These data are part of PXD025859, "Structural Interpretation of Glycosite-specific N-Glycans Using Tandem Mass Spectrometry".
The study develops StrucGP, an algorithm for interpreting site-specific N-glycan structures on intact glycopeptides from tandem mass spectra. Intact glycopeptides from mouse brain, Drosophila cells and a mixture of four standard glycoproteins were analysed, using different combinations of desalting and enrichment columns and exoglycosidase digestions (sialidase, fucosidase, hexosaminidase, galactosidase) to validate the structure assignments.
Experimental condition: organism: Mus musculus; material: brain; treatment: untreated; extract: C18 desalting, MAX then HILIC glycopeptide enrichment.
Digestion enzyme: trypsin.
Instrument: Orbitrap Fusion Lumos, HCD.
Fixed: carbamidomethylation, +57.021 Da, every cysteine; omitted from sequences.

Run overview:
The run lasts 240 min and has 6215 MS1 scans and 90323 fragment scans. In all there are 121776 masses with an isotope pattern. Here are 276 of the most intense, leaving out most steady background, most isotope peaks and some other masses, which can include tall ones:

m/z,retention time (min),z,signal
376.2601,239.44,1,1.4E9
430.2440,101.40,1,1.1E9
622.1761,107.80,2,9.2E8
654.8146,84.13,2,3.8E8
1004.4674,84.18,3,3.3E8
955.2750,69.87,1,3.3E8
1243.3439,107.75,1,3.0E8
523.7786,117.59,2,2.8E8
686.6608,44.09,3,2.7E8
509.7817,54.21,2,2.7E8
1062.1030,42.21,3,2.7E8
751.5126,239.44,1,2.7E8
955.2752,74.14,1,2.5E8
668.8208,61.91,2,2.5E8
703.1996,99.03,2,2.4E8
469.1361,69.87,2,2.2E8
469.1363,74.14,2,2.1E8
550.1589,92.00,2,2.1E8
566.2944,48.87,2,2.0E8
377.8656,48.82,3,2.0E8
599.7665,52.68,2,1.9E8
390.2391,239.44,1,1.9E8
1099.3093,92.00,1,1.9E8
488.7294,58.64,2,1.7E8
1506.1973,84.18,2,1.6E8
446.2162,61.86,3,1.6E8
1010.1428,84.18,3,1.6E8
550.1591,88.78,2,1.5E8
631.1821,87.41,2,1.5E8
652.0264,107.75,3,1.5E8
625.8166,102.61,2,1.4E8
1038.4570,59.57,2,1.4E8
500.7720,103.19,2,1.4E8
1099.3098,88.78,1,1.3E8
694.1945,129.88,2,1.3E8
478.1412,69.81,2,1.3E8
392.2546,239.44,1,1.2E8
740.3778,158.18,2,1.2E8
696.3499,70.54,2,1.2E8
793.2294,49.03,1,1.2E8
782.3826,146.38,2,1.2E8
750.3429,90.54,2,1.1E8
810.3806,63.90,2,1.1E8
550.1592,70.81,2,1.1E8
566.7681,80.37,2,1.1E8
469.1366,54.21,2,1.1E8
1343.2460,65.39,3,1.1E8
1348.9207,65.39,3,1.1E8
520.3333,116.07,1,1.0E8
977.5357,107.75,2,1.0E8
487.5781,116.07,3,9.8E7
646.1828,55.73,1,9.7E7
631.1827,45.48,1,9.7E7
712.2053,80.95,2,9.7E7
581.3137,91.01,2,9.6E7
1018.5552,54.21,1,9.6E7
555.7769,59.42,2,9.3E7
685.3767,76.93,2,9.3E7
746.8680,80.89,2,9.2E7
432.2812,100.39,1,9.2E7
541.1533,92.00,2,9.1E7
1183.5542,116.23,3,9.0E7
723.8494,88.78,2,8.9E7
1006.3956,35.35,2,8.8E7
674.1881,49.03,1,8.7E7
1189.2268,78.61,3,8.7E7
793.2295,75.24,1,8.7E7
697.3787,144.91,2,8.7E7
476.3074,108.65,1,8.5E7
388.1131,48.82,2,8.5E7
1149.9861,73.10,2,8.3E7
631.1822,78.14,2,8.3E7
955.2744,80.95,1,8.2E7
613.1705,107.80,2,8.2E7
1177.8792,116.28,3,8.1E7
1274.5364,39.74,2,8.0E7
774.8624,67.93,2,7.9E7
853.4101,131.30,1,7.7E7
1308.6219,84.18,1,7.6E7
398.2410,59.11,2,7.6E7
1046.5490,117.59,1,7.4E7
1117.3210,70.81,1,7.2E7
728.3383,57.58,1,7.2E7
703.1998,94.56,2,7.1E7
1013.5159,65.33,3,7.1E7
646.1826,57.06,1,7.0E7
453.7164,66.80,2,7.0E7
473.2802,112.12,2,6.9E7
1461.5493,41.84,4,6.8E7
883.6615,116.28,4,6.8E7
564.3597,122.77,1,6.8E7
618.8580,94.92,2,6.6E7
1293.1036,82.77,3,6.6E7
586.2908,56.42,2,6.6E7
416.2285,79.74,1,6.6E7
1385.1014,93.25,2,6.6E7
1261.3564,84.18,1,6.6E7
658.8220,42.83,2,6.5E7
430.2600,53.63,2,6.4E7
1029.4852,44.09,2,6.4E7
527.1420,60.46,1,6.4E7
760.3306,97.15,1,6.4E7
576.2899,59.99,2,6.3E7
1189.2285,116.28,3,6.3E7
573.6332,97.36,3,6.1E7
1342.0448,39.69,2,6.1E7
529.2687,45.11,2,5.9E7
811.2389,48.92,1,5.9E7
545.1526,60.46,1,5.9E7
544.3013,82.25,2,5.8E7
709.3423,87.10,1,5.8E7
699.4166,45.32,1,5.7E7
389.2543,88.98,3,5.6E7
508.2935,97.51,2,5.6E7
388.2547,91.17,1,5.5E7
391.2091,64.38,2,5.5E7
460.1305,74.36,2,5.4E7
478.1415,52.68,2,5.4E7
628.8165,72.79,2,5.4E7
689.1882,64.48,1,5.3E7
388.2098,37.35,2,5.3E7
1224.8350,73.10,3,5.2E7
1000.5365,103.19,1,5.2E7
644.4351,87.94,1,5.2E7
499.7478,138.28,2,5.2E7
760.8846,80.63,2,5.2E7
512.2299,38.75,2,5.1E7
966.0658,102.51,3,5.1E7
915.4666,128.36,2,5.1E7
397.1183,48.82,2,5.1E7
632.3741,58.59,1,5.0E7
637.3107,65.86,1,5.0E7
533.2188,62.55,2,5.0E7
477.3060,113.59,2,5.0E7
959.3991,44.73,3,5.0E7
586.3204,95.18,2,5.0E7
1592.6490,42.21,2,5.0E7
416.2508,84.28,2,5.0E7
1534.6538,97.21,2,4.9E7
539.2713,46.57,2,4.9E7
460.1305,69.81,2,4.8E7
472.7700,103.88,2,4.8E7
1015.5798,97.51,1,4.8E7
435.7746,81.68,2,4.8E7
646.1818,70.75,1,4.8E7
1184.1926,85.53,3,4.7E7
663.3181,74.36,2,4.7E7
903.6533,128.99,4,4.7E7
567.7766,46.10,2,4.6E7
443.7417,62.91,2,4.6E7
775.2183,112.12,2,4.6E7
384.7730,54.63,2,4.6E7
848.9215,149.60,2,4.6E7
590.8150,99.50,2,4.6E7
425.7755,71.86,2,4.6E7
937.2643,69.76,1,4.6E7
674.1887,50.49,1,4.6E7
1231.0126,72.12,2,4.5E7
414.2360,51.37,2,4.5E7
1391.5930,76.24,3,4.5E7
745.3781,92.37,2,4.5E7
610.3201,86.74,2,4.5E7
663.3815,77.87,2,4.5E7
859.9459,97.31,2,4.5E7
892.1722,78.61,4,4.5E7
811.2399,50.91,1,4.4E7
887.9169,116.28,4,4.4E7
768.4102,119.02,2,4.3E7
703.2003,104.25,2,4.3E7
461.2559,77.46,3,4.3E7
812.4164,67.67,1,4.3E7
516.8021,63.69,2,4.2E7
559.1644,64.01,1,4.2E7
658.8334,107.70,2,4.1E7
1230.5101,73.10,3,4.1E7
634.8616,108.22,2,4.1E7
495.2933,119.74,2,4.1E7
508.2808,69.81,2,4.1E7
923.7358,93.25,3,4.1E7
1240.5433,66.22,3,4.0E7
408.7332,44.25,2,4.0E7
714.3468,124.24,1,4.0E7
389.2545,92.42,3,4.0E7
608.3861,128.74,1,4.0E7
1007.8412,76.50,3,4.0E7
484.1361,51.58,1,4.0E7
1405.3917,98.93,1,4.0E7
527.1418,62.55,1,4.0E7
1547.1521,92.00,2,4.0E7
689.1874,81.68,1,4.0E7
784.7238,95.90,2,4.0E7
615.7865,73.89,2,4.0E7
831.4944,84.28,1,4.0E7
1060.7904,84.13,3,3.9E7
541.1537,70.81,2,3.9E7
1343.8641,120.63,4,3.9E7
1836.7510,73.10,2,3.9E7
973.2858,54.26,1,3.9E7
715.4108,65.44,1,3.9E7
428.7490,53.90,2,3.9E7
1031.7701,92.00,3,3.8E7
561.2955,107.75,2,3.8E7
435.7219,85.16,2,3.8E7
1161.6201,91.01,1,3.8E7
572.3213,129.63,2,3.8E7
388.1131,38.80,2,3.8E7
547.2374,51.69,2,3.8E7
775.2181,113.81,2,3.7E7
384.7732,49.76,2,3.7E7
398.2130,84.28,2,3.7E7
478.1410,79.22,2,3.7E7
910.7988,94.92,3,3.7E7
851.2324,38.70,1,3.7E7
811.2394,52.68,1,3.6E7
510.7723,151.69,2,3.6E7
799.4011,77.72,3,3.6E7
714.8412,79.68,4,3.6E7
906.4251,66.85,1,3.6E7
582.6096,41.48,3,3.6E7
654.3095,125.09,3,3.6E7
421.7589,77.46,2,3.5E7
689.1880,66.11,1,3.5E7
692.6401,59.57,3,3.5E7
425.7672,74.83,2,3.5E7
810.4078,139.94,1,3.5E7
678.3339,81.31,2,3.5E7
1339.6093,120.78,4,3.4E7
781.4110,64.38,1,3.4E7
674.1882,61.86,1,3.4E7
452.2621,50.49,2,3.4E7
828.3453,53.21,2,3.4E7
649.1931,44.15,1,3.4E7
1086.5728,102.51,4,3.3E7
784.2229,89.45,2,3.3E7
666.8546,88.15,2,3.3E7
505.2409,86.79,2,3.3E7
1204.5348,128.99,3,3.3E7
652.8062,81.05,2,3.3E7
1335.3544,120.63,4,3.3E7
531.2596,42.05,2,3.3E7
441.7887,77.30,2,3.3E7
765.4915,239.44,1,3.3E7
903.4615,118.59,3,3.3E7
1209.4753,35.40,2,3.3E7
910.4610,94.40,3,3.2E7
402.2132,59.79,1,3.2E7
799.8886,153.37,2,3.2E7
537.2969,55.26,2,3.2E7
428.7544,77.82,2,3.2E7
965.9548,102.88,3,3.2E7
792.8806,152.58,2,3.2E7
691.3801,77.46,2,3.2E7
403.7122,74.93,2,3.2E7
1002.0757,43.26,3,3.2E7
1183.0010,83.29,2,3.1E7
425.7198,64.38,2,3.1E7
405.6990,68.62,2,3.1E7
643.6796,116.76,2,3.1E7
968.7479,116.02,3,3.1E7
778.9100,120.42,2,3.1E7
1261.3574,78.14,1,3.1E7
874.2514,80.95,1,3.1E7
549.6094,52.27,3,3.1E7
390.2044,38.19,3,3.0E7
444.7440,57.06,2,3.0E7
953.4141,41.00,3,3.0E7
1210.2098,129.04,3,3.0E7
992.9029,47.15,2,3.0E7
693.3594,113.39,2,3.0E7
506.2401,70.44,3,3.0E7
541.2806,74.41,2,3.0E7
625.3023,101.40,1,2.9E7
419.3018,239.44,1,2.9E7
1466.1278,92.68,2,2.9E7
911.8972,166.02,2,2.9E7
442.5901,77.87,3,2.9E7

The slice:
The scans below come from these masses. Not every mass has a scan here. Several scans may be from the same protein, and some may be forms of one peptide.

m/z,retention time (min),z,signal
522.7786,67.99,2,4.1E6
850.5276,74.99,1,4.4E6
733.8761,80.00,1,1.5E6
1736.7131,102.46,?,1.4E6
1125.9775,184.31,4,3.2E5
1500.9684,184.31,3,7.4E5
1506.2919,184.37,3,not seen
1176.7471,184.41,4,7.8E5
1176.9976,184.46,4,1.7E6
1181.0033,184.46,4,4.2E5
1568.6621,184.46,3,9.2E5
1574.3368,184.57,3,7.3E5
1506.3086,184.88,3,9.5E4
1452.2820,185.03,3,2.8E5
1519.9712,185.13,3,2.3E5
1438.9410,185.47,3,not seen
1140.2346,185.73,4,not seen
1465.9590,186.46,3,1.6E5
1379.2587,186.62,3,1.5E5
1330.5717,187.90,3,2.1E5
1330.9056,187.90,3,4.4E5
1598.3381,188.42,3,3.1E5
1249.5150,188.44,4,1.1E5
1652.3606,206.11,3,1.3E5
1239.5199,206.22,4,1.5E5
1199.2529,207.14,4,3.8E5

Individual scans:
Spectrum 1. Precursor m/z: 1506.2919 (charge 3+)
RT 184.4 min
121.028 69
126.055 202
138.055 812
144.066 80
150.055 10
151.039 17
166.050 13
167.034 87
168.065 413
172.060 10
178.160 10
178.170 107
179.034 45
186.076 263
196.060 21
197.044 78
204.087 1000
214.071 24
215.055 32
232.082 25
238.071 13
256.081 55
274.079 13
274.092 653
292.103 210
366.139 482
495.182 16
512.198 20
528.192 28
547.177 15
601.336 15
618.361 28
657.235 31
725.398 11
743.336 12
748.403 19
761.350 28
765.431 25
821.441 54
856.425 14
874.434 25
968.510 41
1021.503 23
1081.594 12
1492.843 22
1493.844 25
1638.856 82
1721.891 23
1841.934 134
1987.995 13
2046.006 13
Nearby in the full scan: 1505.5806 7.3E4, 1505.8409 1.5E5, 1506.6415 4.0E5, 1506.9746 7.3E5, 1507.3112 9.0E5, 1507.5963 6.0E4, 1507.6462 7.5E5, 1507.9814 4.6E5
Sequences that fit: {"MTQESALIFPFLN[+2878.0154]K": 0.90}
What each peak is:
- ox HexNAc fragment, 138.055
- ox HexNAc fragment, 144.066
- ox HexNAc-2H2O, 168.065
- ox HexNAc-H2O, 186.076
- ox HexNAc, 204.087
- ox NeuAc-H2O, 274.092
- ox NeuAc, 292.103
- ox HexHexNAc, 366.139
- ox HexHexNAcFuc, 512.198
- ox Hex2HexNAc, 528.192
- y(5)-NH3+, 601.336
- y(5)+, 618.361
- ox HexHexNAcNeuAc, 657.235
- b(7)-H2O+, 743.336
- y(6)-NH3+, 748.403
- b(7)+, 761.350
- y(6)+, 765.431
- b(8)-H2O+, 856.425
- b(8)+, 874.434
- b(9)+, 1021.503
- Y0+, 1638.856
- Y1+, 1841.934
- Y1+Fuc+, 1987.995

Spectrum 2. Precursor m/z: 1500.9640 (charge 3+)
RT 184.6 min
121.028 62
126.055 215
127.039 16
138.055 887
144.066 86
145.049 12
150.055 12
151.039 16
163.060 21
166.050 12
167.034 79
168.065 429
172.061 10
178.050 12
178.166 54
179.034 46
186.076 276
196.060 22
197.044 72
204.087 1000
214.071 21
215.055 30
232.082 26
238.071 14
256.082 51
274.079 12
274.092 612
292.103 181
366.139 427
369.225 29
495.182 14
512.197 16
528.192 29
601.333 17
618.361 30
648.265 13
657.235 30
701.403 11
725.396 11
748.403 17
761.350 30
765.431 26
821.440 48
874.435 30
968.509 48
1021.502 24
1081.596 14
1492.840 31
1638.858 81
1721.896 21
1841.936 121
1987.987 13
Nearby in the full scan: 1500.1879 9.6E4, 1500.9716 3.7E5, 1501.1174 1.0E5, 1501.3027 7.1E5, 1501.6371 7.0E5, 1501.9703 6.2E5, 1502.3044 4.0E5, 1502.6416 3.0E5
Sequences that fit: {"MTQESALIFPFLNK plus an N-glycan near 2862 Da; its composition is open": 0.90}
What each peak is:
- ox HexNAc fragment, 138.055
- ox HexNAc fragment, 144.066
- ox HexNAc-2H2O, 168.065
- ox HexNAc-H2O, 186.076
- ox HexNAc, 204.087
- ox NeuAc-H2O, 274.092
- ox NeuAc, 292.103
- ox HexHexNAc, 366.139
- ox HexHexNAcFuc, 512.197
- ox Hex2HexNAc, 528.192
- y(5)-NH3+, 601.333
- y(5)+, 618.361
- b(6)+, 648.265
- ox HexHexNAcNeuAc, 657.235
- y(6)-NH3+, 748.403
- b(7)+, 761.350
- y(6)+, 765.431
- b(8)+, 874.435
- b(9)+, 1021.502
- Y0+, 1638.858
- Y1+, 1841.936
- Y1+Fuc+, 1987.987

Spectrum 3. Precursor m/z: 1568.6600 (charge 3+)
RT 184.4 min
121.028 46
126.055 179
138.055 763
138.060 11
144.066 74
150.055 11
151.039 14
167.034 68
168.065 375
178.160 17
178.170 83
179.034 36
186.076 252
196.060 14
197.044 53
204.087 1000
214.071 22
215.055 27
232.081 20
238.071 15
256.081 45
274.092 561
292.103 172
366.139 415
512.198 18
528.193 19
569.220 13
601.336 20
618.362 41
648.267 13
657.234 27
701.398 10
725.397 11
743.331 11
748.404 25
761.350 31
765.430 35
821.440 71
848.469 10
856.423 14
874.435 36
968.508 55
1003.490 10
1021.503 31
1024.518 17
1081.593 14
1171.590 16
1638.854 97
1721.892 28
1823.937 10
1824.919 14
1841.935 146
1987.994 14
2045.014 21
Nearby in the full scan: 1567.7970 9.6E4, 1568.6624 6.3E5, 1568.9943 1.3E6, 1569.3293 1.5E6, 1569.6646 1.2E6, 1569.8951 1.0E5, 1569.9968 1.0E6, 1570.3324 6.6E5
Sequences that fit: {"MTQESALIFPFLNK plus an N-glycan near 3065 Da; its composition is open": 0.90}
What each peak is:
- ox HexNAc fragment, 138.055
- ox HexNAc fragment, 144.066
- ox HexNAc-2H2O, 168.065
- ox HexNAc-H2O, 186.076
- ox HexNAc, 204.087
- ox NeuAc-H2O, 274.092
- ox NeuAc, 292.103
- ox HexHexNAc, 366.139
- ox HexHexNAcFuc, 512.198
- ox Hex2HexNAc, 528.193
- y(5)-NH3+, 601.336
- y(5)+, 618.362
- b(6)+, 648.267
- ox HexHexNAcNeuAc, 657.234
- y(6)-NH3+, 748.404
- b(7)+, 761.350
- y(6)+, 765.430
- b(8)-H2O+, 856.423
- b(8)+, 874.435
- b(9)-H2O+, 1003.490
- b(9)+, 1021.503
- Y0+, 1638.854
- Y1+, 1841.935
- Y1+Fuc+, 1987.994
- Y2+, 2045.014

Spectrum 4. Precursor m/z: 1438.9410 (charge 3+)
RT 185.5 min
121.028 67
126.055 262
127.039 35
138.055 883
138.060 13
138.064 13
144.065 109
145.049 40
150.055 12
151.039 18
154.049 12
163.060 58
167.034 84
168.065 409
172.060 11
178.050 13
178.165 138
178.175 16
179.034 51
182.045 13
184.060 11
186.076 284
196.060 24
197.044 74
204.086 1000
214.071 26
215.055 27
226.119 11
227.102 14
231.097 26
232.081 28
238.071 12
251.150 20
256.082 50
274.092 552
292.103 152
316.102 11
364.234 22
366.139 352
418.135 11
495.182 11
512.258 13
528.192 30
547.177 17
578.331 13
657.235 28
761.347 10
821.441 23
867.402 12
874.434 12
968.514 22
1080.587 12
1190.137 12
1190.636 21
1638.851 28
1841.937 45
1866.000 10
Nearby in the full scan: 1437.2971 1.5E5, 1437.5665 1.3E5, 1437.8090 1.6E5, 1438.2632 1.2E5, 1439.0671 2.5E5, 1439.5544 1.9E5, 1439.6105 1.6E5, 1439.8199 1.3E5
Sequences that fit: no confident match

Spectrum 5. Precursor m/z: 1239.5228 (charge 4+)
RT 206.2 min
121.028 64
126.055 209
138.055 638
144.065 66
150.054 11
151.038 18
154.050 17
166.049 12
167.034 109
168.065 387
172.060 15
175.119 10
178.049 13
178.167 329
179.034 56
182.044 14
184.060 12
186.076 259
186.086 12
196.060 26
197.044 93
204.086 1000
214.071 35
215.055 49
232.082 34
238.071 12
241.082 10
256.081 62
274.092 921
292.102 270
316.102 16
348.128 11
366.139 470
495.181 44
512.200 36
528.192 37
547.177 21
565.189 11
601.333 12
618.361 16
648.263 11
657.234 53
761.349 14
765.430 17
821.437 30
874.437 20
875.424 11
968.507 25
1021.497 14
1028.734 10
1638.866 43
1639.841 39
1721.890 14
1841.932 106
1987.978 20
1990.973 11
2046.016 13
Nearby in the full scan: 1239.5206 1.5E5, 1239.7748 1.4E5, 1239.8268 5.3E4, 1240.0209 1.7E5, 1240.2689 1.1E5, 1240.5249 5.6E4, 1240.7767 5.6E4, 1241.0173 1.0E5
Sequences that fit: {"MTQESALIFPFLNK plus an N-glycan near 3315 Da; its composition is open, taking the precursor as the M+1 isotope peak": 0.90}
What each peak is:
- ox HexNAc fragment, 138.055
- ox HexNAc fragment, 144.065
- ox HexNAc-2H2O, 168.065
- ox HexNAc-H2O, 186.076
- ox HexNAc, 204.086
- ox NeuAc-H2O, 274.092
- ox NeuAc, 292.102
- ox HexHexNAc, 366.139
- ox HexHexNAcFuc, 512.200
- ox Hex2HexNAc, 528.192
- y(5)-NH3+, 601.333
- y(5)+, 618.361
- b(6)+, 648.263
- ox HexHexNAcNeuAc, 657.234
- b(7)+, 761.349
- y(6)+, 765.430
- b(8)+, 874.437
- b(9)+, 1021.497
- Y0+, 1638.866
- Y1+, 1841.932
- Y1+Fuc+, 1987.978

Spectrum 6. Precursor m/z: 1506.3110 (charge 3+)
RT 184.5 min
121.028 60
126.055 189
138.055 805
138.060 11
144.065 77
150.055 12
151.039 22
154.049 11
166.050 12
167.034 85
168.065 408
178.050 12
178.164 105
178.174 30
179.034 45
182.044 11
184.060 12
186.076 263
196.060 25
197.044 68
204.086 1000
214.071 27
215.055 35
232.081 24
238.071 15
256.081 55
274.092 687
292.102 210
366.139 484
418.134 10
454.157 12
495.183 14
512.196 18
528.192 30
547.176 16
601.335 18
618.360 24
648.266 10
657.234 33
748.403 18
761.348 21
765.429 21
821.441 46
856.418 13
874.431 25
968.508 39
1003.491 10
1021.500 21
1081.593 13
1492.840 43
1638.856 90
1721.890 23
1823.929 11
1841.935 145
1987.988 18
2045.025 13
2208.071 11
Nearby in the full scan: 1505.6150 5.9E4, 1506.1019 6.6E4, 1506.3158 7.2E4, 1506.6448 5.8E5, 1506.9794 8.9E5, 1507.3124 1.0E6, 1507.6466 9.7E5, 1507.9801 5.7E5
Sequences that fit: {"MTQESALIFPFLNK, glycosylated (about 2878 Da of glycan, composition uncertain)": 0.90}
What each peak is:
- ox HexNAc fragment, 138.055
- ox HexNAc fragment, 144.065
- ox HexNAc-2H2O, 168.065
- ox HexNAc-H2O, 186.076
- ox HexNAc, 204.086
- ox NeuAc-H2O, 274.092
- ox NeuAc, 292.102
- ox HexHexNAc, 366.139
- ox HexHexNAcFuc, 512.196
- ox Hex2HexNAc, 528.192
- y(5)-NH3+, 601.335
- y(5)+, 618.360
- b(6)+, 648.266
- ox HexHexNAcNeuAc, 657.234
- y(6)-NH3+, 748.403
- b(7)+, 761.348
- y(6)+, 765.429
- b(8)-H2O+, 856.418
- b(8)+, 874.431
- b(9)-H2O+, 1003.491
- b(9)+, 1021.500
- Y0+, 1638.856
- Y1+, 1841.935
- Y1+Fuc+, 1987.988
- Y2+, 2045.025

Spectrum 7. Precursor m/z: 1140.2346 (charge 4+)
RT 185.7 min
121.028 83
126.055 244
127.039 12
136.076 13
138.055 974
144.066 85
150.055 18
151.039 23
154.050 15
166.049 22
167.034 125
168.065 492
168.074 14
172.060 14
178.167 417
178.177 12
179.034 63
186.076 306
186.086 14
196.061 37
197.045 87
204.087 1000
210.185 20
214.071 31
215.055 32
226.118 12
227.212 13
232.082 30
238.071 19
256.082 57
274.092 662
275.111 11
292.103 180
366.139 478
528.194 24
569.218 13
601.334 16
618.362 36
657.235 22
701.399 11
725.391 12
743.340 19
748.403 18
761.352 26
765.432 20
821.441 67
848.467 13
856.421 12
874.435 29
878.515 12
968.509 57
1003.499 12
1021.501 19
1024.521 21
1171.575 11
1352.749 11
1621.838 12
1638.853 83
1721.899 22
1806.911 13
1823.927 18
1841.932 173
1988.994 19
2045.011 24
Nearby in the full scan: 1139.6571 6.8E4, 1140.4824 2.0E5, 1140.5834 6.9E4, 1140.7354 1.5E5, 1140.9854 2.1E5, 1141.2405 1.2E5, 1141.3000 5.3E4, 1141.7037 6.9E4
Sequences that fit: {"MTQESALIFPFLNK carrying about 2919 Da of N-glycan of unsettled composition": 0.90}
What each peak is:
- ox HexNAc fragment, 138.055
- ox HexNAc fragment, 144.066
- ox HexNAc-2H2O, 168.065
- ox HexNAc-H2O, 186.076
- ox HexNAc, 204.087
- ox NeuAc-H2O, 274.092
- ox NeuAc, 292.103
- ox HexHexNAc, 366.139
- ox Hex2HexNAc, 528.194
- y(5)-NH3+, 601.334
- y(5)+, 618.362
- ox HexHexNAcNeuAc, 657.235
- b(7)-H2O+, 743.340
- y(6)-NH3+, 748.403
- b(7)+, 761.352
- y(6)+, 765.432
- b(8)-H2O+, 856.421
- b(8)+, 874.435
- y(7)+, 878.515
- b(9)-H2O+, 1003.499
- b(9)+, 1021.501
- Y0+, 1638.853
- Y1+, 1841.932
- Y2+, 2045.011

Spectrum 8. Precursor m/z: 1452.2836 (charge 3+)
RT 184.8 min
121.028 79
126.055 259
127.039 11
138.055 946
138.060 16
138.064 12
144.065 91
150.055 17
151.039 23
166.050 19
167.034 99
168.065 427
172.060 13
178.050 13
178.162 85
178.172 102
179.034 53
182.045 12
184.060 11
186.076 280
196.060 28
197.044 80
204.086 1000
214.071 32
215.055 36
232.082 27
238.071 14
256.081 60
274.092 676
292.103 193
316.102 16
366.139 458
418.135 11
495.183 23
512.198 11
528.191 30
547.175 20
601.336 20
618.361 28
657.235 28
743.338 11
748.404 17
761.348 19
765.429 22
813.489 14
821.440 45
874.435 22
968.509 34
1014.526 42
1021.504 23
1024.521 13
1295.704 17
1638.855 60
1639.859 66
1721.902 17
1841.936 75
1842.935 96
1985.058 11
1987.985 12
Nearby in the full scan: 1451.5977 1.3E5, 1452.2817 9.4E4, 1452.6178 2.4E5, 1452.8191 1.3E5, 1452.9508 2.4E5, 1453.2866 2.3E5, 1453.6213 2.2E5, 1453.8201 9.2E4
Sequences that fit: {"MTQESALIFPFLN[+2715.9626]K": 0.90}
What each peak is:
- ox HexNAc fragment, 138.055
- ox HexNAc fragment, 144.065
- ox HexNAc-2H2O, 168.065
- ox HexNAc-H2O, 186.076
- ox HexNAc, 204.086
- ox NeuAc-H2O, 274.092
- ox NeuAc, 292.103
- ox HexHexNAc, 366.139
- ox HexHexNAcFuc, 512.198
- ox Hex2HexNAc, 528.191
- y(5)-NH3+, 601.336
- y(5)+, 618.361
- ox HexHexNAcNeuAc, 657.235
- b(7)-H2O+, 743.338
- y(6)-NH3+, 748.404
- b(7)+, 761.348
- y(6)+, 765.429
- b(8)+, 874.435
- b(9)+, 1021.504
- Y0+, 1638.855
- Y0+ M+1, 1639.859
- Y1+, 1841.936
- Y1+ M+1, 1842.935
- Y1+Fuc+, 1987.985

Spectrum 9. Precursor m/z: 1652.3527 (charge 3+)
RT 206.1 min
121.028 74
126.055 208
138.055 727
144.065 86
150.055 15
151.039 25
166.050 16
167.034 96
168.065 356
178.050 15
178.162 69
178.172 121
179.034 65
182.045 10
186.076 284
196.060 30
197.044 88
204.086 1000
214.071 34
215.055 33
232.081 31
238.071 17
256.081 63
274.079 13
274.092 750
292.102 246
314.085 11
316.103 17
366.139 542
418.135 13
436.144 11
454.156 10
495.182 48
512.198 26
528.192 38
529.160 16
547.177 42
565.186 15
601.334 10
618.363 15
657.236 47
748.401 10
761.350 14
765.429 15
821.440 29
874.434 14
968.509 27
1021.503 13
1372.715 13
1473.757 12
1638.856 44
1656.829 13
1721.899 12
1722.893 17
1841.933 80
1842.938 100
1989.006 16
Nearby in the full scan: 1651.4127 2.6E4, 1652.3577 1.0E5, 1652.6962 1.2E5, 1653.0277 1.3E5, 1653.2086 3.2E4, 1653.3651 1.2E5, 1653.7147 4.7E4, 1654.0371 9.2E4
Sequences that fit: {"MTQESALIFPFLNK plus an N-glycan near 3315 Da; its composition is open, taking the precursor as the M+1 isotope peak": 0.90}
What each peak is:
- ox HexNAc fragment, 138.055
- ox HexNAc fragment, 144.065
- ox HexNAc-2H2O, 168.065
- ox HexNAc-H2O, 186.076
- ox HexNAc, 204.086
- ox NeuAc-H2O, 274.092
- ox NeuAc, 292.102
- ox HexHexNAc, 366.139
- ox HexHexNAcFuc, 512.198
- ox Hex2HexNAc, 528.192
- y(5)-NH3+, 601.334
- y(5)+, 618.363
- ox HexHexNAcNeuAc, 657.236
- y(6)-NH3+, 748.401
- b(7)+, 761.350
- y(6)+, 765.429
- b(8)+, 874.434
- b(9)+, 1021.503
- Y0+, 1638.856
- Y1+, 1841.933
- Y1+ M+1, 1842.938

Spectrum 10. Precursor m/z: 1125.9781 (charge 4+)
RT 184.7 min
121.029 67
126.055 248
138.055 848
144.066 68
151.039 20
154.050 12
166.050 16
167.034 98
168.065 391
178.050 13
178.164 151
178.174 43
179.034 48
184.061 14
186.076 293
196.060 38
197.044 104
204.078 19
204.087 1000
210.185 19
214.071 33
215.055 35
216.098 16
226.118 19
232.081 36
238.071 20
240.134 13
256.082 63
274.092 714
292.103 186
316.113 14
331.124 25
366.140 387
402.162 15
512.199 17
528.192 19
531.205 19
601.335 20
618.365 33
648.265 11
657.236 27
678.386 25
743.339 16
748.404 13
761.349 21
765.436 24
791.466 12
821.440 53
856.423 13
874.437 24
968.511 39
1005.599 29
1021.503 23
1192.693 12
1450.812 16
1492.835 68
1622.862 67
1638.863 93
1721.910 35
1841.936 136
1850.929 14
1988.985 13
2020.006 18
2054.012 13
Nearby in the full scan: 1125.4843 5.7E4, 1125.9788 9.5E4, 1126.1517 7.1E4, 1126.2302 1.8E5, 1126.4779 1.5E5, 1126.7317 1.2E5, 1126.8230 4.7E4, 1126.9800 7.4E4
Sequences that fit: {"MTQESALIFPFLNK with an N-glycan of about 2862 Da, composition not settled": 0.90}
What each peak is:
- ox HexNAc fragment, 138.055
- ox HexNAc fragment, 144.066
- ox HexNAc-2H2O, 168.065
- ox HexNAc-H2O, 186.076
- ox HexNAc, 204.087
- ox NeuAc-H2O, 274.092
- ox NeuAc, 292.103
- ox HexHexNAc, 366.140
- ox HexHexNAcFuc, 512.199
- ox Hex2HexNAc, 528.192
- y(5)-NH3+, 601.335
- y(5)+, 618.365
- b(6)+, 648.265
- ox HexHexNAcNeuAc, 657.236
- b(7)-H2O+, 743.339
- y(6)-NH3+, 748.404
- b(7)+, 761.349
- y(6)+, 765.436
- b(8)-H2O+, 856.423
- b(8)+, 874.437
- b(9)+, 1021.503
- Y0+, 1638.863
- Y1+, 1841.936

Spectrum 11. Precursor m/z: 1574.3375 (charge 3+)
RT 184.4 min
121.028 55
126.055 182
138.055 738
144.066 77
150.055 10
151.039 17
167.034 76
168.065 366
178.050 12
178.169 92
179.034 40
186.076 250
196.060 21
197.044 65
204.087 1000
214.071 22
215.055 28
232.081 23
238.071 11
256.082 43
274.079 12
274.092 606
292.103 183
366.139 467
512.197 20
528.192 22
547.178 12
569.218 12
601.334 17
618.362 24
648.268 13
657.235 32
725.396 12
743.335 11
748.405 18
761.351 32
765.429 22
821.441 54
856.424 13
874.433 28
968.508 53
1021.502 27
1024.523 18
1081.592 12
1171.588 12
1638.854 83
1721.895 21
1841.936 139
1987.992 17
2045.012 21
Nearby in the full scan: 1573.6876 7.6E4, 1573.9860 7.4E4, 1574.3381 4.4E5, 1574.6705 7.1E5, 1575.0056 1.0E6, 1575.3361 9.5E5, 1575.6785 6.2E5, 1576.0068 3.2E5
Sequences that fit: {"MTQESALIFPFLNK carrying about 3082 Da of N-glycan of unsettled composition": 0.90}
What each peak is:
- ox HexNAc fragment, 138.055
- ox HexNAc fragment, 144.066
- ox HexNAc-2H2O, 168.065
- ox HexNAc-H2O, 186.076
- ox HexNAc, 204.087
- ox NeuAc-H2O, 274.092
- ox NeuAc, 292.103
- ox HexHexNAc, 366.139
- ox HexHexNAcFuc, 512.197
- ox Hex2HexNAc, 528.192
- y(5)-NH3+, 601.334
- y(5)+, 618.362
- b(6)+, 648.268
- ox HexHexNAcNeuAc, 657.235
- b(7)-H2O+, 743.335
- y(6)-NH3+, 748.405
- b(7)+, 761.351
- y(6)+, 765.429
- b(8)-H2O+, 856.424
- b(8)+, 874.433
- b(9)+, 1021.502
- Y0+, 1638.854
- Y1+, 1841.936
- Y1+Fuc+, 1987.992
- Y2+, 2045.012

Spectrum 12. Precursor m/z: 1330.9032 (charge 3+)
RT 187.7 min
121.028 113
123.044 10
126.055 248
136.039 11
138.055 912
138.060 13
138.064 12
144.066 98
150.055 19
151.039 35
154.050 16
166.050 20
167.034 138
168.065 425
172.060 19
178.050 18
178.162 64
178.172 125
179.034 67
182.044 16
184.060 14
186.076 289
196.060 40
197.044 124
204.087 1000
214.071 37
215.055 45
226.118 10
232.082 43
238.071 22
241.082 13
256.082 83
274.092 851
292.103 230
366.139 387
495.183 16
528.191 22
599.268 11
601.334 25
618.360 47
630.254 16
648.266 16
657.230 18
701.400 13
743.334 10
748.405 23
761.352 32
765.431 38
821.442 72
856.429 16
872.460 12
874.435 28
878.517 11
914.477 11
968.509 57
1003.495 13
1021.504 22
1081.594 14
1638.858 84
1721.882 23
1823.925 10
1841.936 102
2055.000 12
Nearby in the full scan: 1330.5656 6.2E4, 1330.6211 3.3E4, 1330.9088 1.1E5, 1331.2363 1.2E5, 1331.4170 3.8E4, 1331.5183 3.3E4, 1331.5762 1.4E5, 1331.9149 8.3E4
Sequences that fit: {"MTQESALIFPFLNK plus an N-glycan near 2352 Da; its composition is open": 0.90}
What each peak is:
- ox HexNAc fragment, 138.055
- ox HexNAc fragment, 144.066
- ox HexNAc-2H2O, 168.065
- ox HexNAc-H2O, 186.076
- ox HexNAc, 204.087
- ox NeuAc-H2O, 274.092
- ox NeuAc, 292.103
- ox HexHexNAc, 366.139
- ox Hex2HexNAc, 528.191
- y(5)-NH3+, 601.334
- y(5)+, 618.360
- b(6)-H2O+, 630.254
- b(6)+, 648.266
- ox HexHexNAcNeuAc, 657.230
- b(7)-H2O+, 743.334
- y(6)-NH3+, 748.405
- b(7)+, 761.352
- y(6)+, 765.431
- b(8)-H2O+, 856.429
- b(8)+, 874.435
- y(7)+, 878.517
- b(9)-H2O+, 1003.495
- b(9)+, 1021.504
- Y0+, 1638.858
- Y1+, 1841.936

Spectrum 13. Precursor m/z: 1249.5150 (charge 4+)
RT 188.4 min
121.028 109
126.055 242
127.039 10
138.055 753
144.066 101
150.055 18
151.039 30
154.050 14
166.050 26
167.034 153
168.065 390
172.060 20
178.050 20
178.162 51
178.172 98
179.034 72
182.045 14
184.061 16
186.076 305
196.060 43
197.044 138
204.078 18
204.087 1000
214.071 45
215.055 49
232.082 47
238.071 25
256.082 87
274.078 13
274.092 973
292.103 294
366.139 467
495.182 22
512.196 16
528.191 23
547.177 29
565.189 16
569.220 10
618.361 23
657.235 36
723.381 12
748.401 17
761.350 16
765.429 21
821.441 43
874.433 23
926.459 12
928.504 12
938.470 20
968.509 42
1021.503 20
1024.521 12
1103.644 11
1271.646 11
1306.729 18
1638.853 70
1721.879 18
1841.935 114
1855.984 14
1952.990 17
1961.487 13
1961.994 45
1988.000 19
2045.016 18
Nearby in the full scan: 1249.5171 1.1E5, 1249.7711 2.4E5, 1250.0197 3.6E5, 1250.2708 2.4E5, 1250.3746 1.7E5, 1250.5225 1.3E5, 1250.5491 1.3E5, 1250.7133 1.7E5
Sequences that fit: {"MTQESALIFPFLNK plus an N-glycan near 3356 Da; its composition is open": 0.90}
What each peak is:
- ox HexNAc fragment, 138.055
- ox HexNAc fragment, 144.066
- ox HexNAc-2H2O, 168.065
- ox HexNAc-H2O, 186.076
- ox HexNAc, 204.087
- ox NeuAc-H2O, 274.092
- ox NeuAc, 292.103
- ox HexHexNAc, 366.139
- ox HexHexNAcFuc, 512.196
- ox Hex2HexNAc, 528.191
- y(5)+, 618.361
- ox HexHexNAcNeuAc, 657.235
- y(6)-NH3+, 748.401
- b(7)+, 761.350
- y(6)+, 765.429
- b(8)+, 874.433
- b(9)+, 1021.503
- Y0+, 1638.853
- Y1+, 1841.935
- Y1+Fuc+, 1988.000
- Y2+, 2045.016

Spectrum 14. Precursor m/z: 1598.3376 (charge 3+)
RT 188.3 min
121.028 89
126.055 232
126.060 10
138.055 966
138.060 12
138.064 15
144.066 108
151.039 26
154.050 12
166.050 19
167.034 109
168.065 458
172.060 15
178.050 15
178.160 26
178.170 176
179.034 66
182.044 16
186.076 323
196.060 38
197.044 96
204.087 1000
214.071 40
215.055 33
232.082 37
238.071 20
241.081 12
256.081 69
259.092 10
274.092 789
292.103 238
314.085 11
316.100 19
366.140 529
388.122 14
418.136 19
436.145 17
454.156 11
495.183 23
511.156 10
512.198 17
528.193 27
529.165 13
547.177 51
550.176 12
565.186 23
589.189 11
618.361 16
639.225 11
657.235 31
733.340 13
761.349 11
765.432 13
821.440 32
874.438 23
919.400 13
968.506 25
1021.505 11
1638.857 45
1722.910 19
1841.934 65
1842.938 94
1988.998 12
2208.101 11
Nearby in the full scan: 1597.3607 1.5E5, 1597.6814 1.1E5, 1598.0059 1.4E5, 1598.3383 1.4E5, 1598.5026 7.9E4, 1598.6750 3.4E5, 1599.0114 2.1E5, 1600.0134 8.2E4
Sequences that fit: {"MTQESALIFPFLNK carrying about 3153 Da of N-glycan of unsettled composition, taking the precursor as the M+1 isotope peak": 0.90}
What each peak is:
- ox HexNAc fragment, 138.055
- ox HexNAc fragment, 144.066
- ox HexNAc-2H2O, 168.065
- ox HexNAc-H2O, 186.076
- ox HexNAc, 204.087
- ox NeuAc-H2O, 274.092
- ox NeuAc, 292.103
- ox HexHexNAc, 366.140
- ox HexHexNAcFuc, 512.198
- ox Hex2HexNAc, 528.193
- y(5)+, 618.361
- ox HexHexNAcNeuAc, 657.235
- b(7)+, 761.349
- y(6)+, 765.432
- b(8)+, 874.438
- b(9)+, 1021.505
- Y0+, 1638.857
- Y1+, 1841.934
- Y1+ M+1, 1842.938

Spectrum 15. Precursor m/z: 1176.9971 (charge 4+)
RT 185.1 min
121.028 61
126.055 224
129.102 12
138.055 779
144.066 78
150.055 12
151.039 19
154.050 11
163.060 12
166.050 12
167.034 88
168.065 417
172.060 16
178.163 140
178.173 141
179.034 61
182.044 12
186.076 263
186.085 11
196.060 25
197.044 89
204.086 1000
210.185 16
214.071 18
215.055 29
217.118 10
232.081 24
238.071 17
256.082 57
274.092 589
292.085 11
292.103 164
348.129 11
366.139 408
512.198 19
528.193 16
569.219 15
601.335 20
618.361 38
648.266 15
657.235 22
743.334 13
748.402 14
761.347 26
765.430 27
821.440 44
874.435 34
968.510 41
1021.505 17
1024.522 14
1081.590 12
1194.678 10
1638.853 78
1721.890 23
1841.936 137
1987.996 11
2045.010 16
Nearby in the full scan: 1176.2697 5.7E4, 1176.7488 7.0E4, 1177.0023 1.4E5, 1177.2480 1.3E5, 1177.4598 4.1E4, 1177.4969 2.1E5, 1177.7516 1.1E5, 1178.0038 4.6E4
Sequences that fit: {"MTQESALIFPFLNK with an N-glycan of about 3065 Da, composition not settled, taking the precursor as the M+1 isotope peak": 0.90}
What each peak is:
- y(1)-H2O+, 129.102
- ox HexNAc fragment, 138.055
- ox HexNAc fragment, 144.066
- ox HexNAc-2H2O, 168.065
- ox HexNAc-H2O, 186.076
- ox HexNAc, 204.086
- ox NeuAc-H2O, 274.092
- ox NeuAc, 292.103
- ox HexHexNAc, 366.139
- ox HexHexNAcFuc, 512.198
- ox Hex2HexNAc, 528.193
- y(5)-NH3+, 601.335
- y(5)+, 618.361
- b(6)+, 648.266
- ox HexHexNAcNeuAc, 657.235
- b(7)-H2O+, 743.334
- y(6)-NH3+, 748.402
- b(7)+, 761.347
- y(6)+, 765.430
- b(8)+, 874.435
- b(9)+, 1021.505
- Y0+, 1638.853
- Y1+, 1841.936
- Y1+Fuc+, 1987.996
- Y2+, 2045.010

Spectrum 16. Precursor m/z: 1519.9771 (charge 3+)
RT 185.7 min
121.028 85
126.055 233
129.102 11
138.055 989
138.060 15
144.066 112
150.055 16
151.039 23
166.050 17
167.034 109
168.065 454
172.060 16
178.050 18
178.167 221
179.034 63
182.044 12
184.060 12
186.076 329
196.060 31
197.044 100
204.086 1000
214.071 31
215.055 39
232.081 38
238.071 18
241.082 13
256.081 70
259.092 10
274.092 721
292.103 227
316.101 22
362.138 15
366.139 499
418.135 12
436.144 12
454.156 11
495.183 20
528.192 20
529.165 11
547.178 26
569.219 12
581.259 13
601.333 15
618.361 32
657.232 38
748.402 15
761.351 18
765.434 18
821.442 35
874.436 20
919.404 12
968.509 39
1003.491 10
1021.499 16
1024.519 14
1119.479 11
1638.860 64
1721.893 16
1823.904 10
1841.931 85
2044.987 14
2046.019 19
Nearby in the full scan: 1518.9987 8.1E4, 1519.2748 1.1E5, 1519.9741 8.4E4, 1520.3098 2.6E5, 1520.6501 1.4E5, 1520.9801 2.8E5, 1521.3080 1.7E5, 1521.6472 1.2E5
Sequences that fit: {"MTQESALIFPFLNK with an N-glycan of about 2919 Da, composition not settled": 0.90}
What each peak is:
- y(1)-H2O+, 129.102
- ox HexNAc fragment, 138.055
- ox HexNAc fragment, 144.066
- ox HexNAc-2H2O, 168.065
- ox HexNAc-H2O, 186.076
- ox HexNAc, 204.086
- ox NeuAc-H2O, 274.092
- ox NeuAc, 292.103
- ox HexHexNAc, 366.139
- ox Hex2HexNAc, 528.192
- y(5)-NH3+, 601.333
- y(5)+, 618.361
- ox HexHexNAcNeuAc, 657.232
- y(6)-NH3+, 748.402
- b(7)+, 761.351
- y(6)+, 765.434
- b(8)+, 874.436
- b(9)-H2O+, 1003.491
- b(9)+, 1021.499
- Y0+, 1638.860
- Y1+, 1841.931

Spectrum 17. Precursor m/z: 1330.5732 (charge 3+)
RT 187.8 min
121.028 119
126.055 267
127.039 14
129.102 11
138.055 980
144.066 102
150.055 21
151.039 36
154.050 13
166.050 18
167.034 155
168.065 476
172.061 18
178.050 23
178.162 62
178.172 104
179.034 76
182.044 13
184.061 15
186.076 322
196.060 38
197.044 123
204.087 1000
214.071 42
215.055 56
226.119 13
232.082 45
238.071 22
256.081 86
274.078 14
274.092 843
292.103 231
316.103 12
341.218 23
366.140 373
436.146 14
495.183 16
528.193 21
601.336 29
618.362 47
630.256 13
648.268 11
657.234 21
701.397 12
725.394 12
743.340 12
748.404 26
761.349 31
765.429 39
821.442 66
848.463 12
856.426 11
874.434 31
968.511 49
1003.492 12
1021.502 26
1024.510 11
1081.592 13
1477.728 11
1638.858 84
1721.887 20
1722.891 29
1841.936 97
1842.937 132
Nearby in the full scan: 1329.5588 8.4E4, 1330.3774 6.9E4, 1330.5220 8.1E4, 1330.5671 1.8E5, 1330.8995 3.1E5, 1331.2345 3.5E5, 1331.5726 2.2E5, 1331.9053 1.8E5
Sequences that fit: {"MTQESALIFPFLNK, glycosylated (about 2351 Da of glycan, composition uncertain)": 0.90}
What each peak is:
- y(1)-H2O+, 129.102
- ox HexNAc fragment, 138.055
- ox HexNAc fragment, 144.066
- ox HexNAc-2H2O, 168.065
- ox HexNAc-H2O, 186.076
- ox HexNAc, 204.087
- ox NeuAc-H2O, 274.092
- ox NeuAc, 292.103
- ox HexHexNAc, 366.140
- ox Hex2HexNAc, 528.193
- y(5)-NH3+, 601.336
- y(5)+, 618.362
- b(6)-H2O+, 630.256
- b(6)+, 648.268
- ox HexHexNAcNeuAc, 657.234
- b(7)-H2O+, 743.340
- y(6)-NH3+, 748.404
- b(7)+, 761.349
- y(6)+, 765.429
- b(8)-H2O+, 856.426
- b(8)+, 874.434
- b(9)-H2O+, 1003.492
- b(9)+, 1021.502
- Y0+, 1638.858
- Y1+, 1841.936
- Y1+ M+1, 1842.937

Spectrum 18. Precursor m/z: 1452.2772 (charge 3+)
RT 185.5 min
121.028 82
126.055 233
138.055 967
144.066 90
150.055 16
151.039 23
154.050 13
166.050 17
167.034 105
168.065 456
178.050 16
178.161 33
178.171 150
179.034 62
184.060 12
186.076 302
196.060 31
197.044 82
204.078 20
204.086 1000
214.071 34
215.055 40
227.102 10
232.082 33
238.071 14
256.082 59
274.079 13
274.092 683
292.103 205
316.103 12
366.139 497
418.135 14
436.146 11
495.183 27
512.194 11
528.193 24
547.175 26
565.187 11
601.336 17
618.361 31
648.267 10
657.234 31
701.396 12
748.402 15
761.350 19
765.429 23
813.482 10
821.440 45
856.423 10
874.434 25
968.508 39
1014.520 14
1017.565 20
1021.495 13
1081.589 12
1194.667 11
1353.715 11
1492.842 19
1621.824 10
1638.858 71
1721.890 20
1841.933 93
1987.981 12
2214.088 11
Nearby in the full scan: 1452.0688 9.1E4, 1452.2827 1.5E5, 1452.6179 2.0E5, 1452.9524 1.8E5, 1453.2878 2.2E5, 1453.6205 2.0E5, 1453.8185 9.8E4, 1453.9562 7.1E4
Sequences that fit: {"MTQESALIFPFLN[+2715.9626]K": 0.90}
What each peak is:
- ox HexNAc fragment, 138.055
- ox HexNAc fragment, 144.066
- ox HexNAc-2H2O, 168.065
- ox HexNAc-H2O, 186.076
- ox HexNAc, 204.086
- ox NeuAc-H2O, 274.092
- ox NeuAc, 292.103
- ox HexHexNAc, 366.139
- ox HexHexNAcFuc, 512.194
- ox Hex2HexNAc, 528.193
- y(5)-NH3+, 601.336
- y(5)+, 618.361
- b(6)+, 648.267
- ox HexHexNAcNeuAc, 657.234
- y(6)-NH3+, 748.402
- b(7)+, 761.350
- y(6)+, 765.429
- b(8)-H2O+, 856.423
- b(8)+, 874.434
- b(9)+, 1021.495
- Y0+, 1638.858
- Y1+, 1841.933
- Y1+Fuc+, 1987.981

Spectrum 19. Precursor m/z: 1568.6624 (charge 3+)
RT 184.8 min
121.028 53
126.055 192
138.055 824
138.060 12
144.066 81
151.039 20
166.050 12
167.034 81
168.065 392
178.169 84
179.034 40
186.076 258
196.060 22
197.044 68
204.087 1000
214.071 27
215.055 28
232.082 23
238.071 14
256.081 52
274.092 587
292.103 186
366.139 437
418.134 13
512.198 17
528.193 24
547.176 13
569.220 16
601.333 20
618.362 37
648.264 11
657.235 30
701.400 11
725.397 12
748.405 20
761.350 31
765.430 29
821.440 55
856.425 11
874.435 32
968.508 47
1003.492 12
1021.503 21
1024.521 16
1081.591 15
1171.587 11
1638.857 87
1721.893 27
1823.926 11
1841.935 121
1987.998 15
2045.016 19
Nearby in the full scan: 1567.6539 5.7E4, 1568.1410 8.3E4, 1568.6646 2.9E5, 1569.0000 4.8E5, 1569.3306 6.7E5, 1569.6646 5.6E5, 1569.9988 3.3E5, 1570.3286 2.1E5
Sequences that fit: {"MTQESALIFPFLNK with an N-glycan of about 3065 Da, composition not settled": 0.90}
What each peak is:
- ox HexNAc fragment, 138.055
- ox HexNAc fragment, 144.066
- ox HexNAc-2H2O, 168.065
- ox HexNAc-H2O, 186.076
- ox HexNAc, 204.087
- ox NeuAc-H2O, 274.092
- ox NeuAc, 292.103
- ox HexHexNAc, 366.139
- ox HexHexNAcFuc, 512.198
- ox Hex2HexNAc, 528.193
- y(5)-NH3+, 601.333
- y(5)+, 618.362
- b(6)+, 648.264
- ox HexHexNAcNeuAc, 657.235
- y(6)-NH3+, 748.405
- b(7)+, 761.350
- y(6)+, 765.430
- b(8)-H2O+, 856.425
- b(8)+, 874.435
- b(9)-H2O+, 1003.492
- b(9)+, 1021.503
- Y0+, 1638.857
- Y1+, 1841.935
- Y1+Fuc+, 1987.998
- Y2+, 2045.016

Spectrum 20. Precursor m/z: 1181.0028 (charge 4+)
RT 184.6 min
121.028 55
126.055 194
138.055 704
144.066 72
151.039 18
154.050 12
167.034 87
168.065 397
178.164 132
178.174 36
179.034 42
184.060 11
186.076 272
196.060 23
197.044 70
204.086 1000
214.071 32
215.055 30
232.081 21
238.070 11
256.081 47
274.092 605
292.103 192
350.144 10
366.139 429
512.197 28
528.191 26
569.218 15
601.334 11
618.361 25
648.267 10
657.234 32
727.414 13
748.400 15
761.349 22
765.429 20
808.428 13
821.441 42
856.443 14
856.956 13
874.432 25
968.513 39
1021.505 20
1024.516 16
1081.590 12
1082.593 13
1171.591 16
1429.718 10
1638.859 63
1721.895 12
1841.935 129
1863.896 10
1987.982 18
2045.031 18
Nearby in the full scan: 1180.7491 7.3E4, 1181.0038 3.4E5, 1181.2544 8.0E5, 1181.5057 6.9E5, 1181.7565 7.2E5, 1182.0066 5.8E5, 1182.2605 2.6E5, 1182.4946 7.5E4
Sequences that fit: {"MTQESALIFPFLNK with an N-glycan of about 3082 Da, composition not settled": 0.90}
What each peak is:
- ox HexNAc fragment, 138.055
- ox HexNAc fragment, 144.066
- ox HexNAc-2H2O, 168.065
- ox HexNAc-H2O, 186.076
- ox HexNAc, 204.086
- ox NeuAc-H2O, 274.092
- ox NeuAc, 292.103
- ox HexHexNAc, 366.139
- ox HexHexNAcFuc, 512.197
- ox Hex2HexNAc, 528.191
- y(5)-NH3+, 601.334
- y(5)+, 618.361
- b(6)+, 648.267
- ox HexHexNAcNeuAc, 657.234
- y(6)-NH3+, 748.400
- b(7)+, 761.349
- y(6)+, 765.429
- b(8)+, 874.432
- b(9)+, 1021.505
- Y0+, 1638.859
- Y1+, 1841.935
- Y1+Fuc+, 1987.982
- Y2+, 2045.031

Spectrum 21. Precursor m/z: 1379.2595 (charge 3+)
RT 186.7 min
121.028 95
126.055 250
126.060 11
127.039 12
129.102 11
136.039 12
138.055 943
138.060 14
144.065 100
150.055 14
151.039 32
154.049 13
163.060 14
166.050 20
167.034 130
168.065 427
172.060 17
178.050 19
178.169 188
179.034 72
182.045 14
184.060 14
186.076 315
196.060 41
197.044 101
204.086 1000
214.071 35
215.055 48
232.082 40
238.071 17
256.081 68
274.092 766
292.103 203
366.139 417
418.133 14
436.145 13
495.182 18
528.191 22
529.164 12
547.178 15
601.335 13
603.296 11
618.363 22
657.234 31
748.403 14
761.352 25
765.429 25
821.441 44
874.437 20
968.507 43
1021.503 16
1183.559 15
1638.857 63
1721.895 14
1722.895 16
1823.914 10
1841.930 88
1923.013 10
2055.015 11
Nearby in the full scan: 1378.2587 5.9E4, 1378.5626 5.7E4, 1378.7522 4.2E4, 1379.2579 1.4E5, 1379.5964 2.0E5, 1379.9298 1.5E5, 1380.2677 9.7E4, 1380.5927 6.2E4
Sequences that fit: {"MTQESALIFPFLNK carrying about 2497 Da of N-glycan of unsettled composition": 0.90}
What each peak is:
- y(1)-H2O+, 129.102
- ox HexNAc fragment, 138.055
- ox HexNAc fragment, 144.065
- ox HexNAc-2H2O, 168.065
- ox HexNAc-H2O, 186.076
- ox HexNAc, 204.086
- ox NeuAc-H2O, 274.092
- ox NeuAc, 292.103
- ox HexHexNAc, 366.139
- ox Hex2HexNAc, 528.191
- y(5)-NH3+, 601.335
- y(5)+, 618.363
- ox HexHexNAcNeuAc, 657.234
- y(6)-NH3+, 748.403
- b(7)+, 761.352
- y(6)+, 765.429
- b(8)+, 874.437
- b(9)+, 1021.503
- Y0+, 1638.857
- Y1+, 1841.930

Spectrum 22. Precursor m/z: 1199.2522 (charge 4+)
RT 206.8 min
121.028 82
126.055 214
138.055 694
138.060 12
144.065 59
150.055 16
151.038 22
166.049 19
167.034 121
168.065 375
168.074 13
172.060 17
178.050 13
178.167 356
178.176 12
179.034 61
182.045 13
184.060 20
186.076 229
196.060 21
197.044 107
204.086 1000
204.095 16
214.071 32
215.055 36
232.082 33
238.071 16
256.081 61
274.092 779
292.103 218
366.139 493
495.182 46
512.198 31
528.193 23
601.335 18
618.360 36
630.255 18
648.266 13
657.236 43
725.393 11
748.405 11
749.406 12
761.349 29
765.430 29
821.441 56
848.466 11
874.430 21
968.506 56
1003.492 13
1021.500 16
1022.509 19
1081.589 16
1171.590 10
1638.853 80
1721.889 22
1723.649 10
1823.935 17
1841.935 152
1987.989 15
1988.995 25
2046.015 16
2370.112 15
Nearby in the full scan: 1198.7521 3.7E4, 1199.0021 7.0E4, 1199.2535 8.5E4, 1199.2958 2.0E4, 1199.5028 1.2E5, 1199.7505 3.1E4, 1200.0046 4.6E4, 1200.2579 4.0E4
Sequences that fit: {"MTQESALIFPFLNK, glycosylated (about 3155 Da of glycan, composition uncertain)": 0.90}
What each peak is:
- ox HexNAc fragment, 138.055
- ox HexNAc fragment, 144.065
- ox HexNAc-2H2O, 168.065
- ox HexNAc-H2O, 186.076
- ox HexNAc, 204.086
- ox NeuAc-H2O, 274.092
- ox NeuAc, 292.103
- ox HexHexNAc, 366.139
- ox HexHexNAcFuc, 512.198
- ox Hex2HexNAc, 528.193
- y(5)-NH3+, 601.335
- y(5)+, 618.360
- b(6)-H2O+, 630.255
- b(6)+, 648.266
- ox HexHexNAcNeuAc, 657.236
- y(6)-NH3+, 748.405
- b(7)+, 761.349
- y(6)+, 765.430
- b(8)+, 874.430
- b(9)-H2O+, 1003.492
- b(9)+, 1021.500
- b(9)+ M+1, 1022.509
- Y0+, 1638.853
- Y1+, 1841.935
- Y1+Fuc+, 1987.989
- Y1+Fuc+ M+1, 1988.995

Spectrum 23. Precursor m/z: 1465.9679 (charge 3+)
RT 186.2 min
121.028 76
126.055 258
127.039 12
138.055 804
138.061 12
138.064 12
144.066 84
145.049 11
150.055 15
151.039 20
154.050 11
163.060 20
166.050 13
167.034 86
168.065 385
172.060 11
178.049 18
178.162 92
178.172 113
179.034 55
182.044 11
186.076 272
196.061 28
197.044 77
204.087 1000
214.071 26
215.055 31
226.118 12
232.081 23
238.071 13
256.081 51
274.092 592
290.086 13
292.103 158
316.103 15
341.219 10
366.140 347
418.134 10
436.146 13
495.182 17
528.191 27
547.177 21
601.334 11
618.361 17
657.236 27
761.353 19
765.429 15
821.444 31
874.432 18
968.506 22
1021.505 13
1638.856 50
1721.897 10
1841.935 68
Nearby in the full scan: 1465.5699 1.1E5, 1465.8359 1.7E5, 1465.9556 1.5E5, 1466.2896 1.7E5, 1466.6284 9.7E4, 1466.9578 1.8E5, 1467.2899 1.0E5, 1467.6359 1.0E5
Sequences that fit: {"MTQESALIFPFLNK with an N-glycan of about 2757 Da, composition not settled": 0.90}
What each peak is:
- ox HexNAc fragment, 138.055
- ox HexNAc fragment, 144.066
- ox HexNAc-2H2O, 168.065
- ox HexNAc-H2O, 186.076
- ox HexNAc, 204.087
- ox NeuAc-H2O, 274.092
- ox NeuAc, 292.103
- ox HexHexNAc, 366.140
- ox Hex2HexNAc, 528.191
- y(5)-NH3+, 601.334
- y(5)+, 618.361
- ox HexHexNAcNeuAc, 657.236
- b(7)+, 761.353
- y(6)+, 765.429
- b(8)+, 874.432
- b(9)+, 1021.505
- Y0+, 1638.856
- Y1+, 1841.935

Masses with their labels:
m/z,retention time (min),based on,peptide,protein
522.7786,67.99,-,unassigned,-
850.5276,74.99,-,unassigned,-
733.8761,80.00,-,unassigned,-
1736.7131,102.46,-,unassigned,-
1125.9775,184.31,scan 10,MTQESALIFPFLNK plus an N-glycan near 2862 Da; its composition is open,Cadm3
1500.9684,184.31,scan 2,"MTQESALIFPFLNK with an N-glycan of about 2862 Da, composition not settled",Cadm3
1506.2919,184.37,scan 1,MTQESALIFPFLN[+2878.0154]K,Cadm3
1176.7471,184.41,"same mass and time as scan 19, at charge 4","MTQESALIFPFLNK with an N-glycan of about 3065 Da, composition not settled",Cadm3
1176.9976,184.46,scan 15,"MTQESALIFPFLNK, glycosylated (about 3065 Da of glycan, composition uncertain), taking the precursor as the M+1 isotope peak",Cadm3
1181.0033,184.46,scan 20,MTQESALIFPFLNK carrying about 3082 Da of N-glycan of unsettled composition,Cadm3
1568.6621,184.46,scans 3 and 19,MTQESALIFPFLNK carrying about 3065 Da of N-glycan of unsettled composition,Cadm3
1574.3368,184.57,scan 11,MTQESALIFPFLNK plus an N-glycan near 3082 Da; its composition is open,Cadm3
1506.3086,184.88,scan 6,MTQESALIFPFLNK plus an N-glycan near 2878 Da; its composition is open,Cadm3
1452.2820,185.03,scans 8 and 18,MTQESALIFPFLN[+2715.9626]K,Cadm3
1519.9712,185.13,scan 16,"MTQESALIFPFLNK with an N-glycan of about 2919 Da, composition not settled",Cadm3
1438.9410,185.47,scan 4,unassigned,-
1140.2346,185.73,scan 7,MTQESALIFPFLNK plus an N-glycan near 2919 Da; its composition is open,Cadm3
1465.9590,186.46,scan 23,MTQESALIFPFLNK plus an N-glycan near 2757 Da; its composition is open,Cadm3
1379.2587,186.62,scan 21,MTQESALIFPFLNK plus an N-glycan near 2497 Da; its composition is open,Cadm3
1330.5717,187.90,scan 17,"MTQESALIFPFLNK, glycosylated (about 2351 Da of glycan, composition uncertain)",Cadm3
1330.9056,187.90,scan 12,"MTQESALIFPFLNK with an N-glycan of about 2352 Da, composition not settled",Cadm3
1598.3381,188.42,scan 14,"MTQESALIFPFLNK, glycosylated (about 3153 Da of glycan, composition uncertain), taking the precursor as the M+1 isotope peak",Cadm3
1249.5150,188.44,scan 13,"MTQESALIFPFLNK, glycosylated (about 3356 Da of glycan, composition uncertain)",Cadm3
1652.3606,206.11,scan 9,"MTQESALIFPFLNK with an N-glycan of about 3315 Da, composition not settled, taking the precursor as the M+1 isotope peak",Cadm3
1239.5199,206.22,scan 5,"MTQESALIFPFLNK plus an N-glycan near 3315 Da; its composition is open, taking the precursor as the M+1 isotope peak",Cadm3
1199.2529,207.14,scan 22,"MTQESALIFPFLNK, glycosylated (about 3155 Da of glycan, composition uncertain)",Cadm3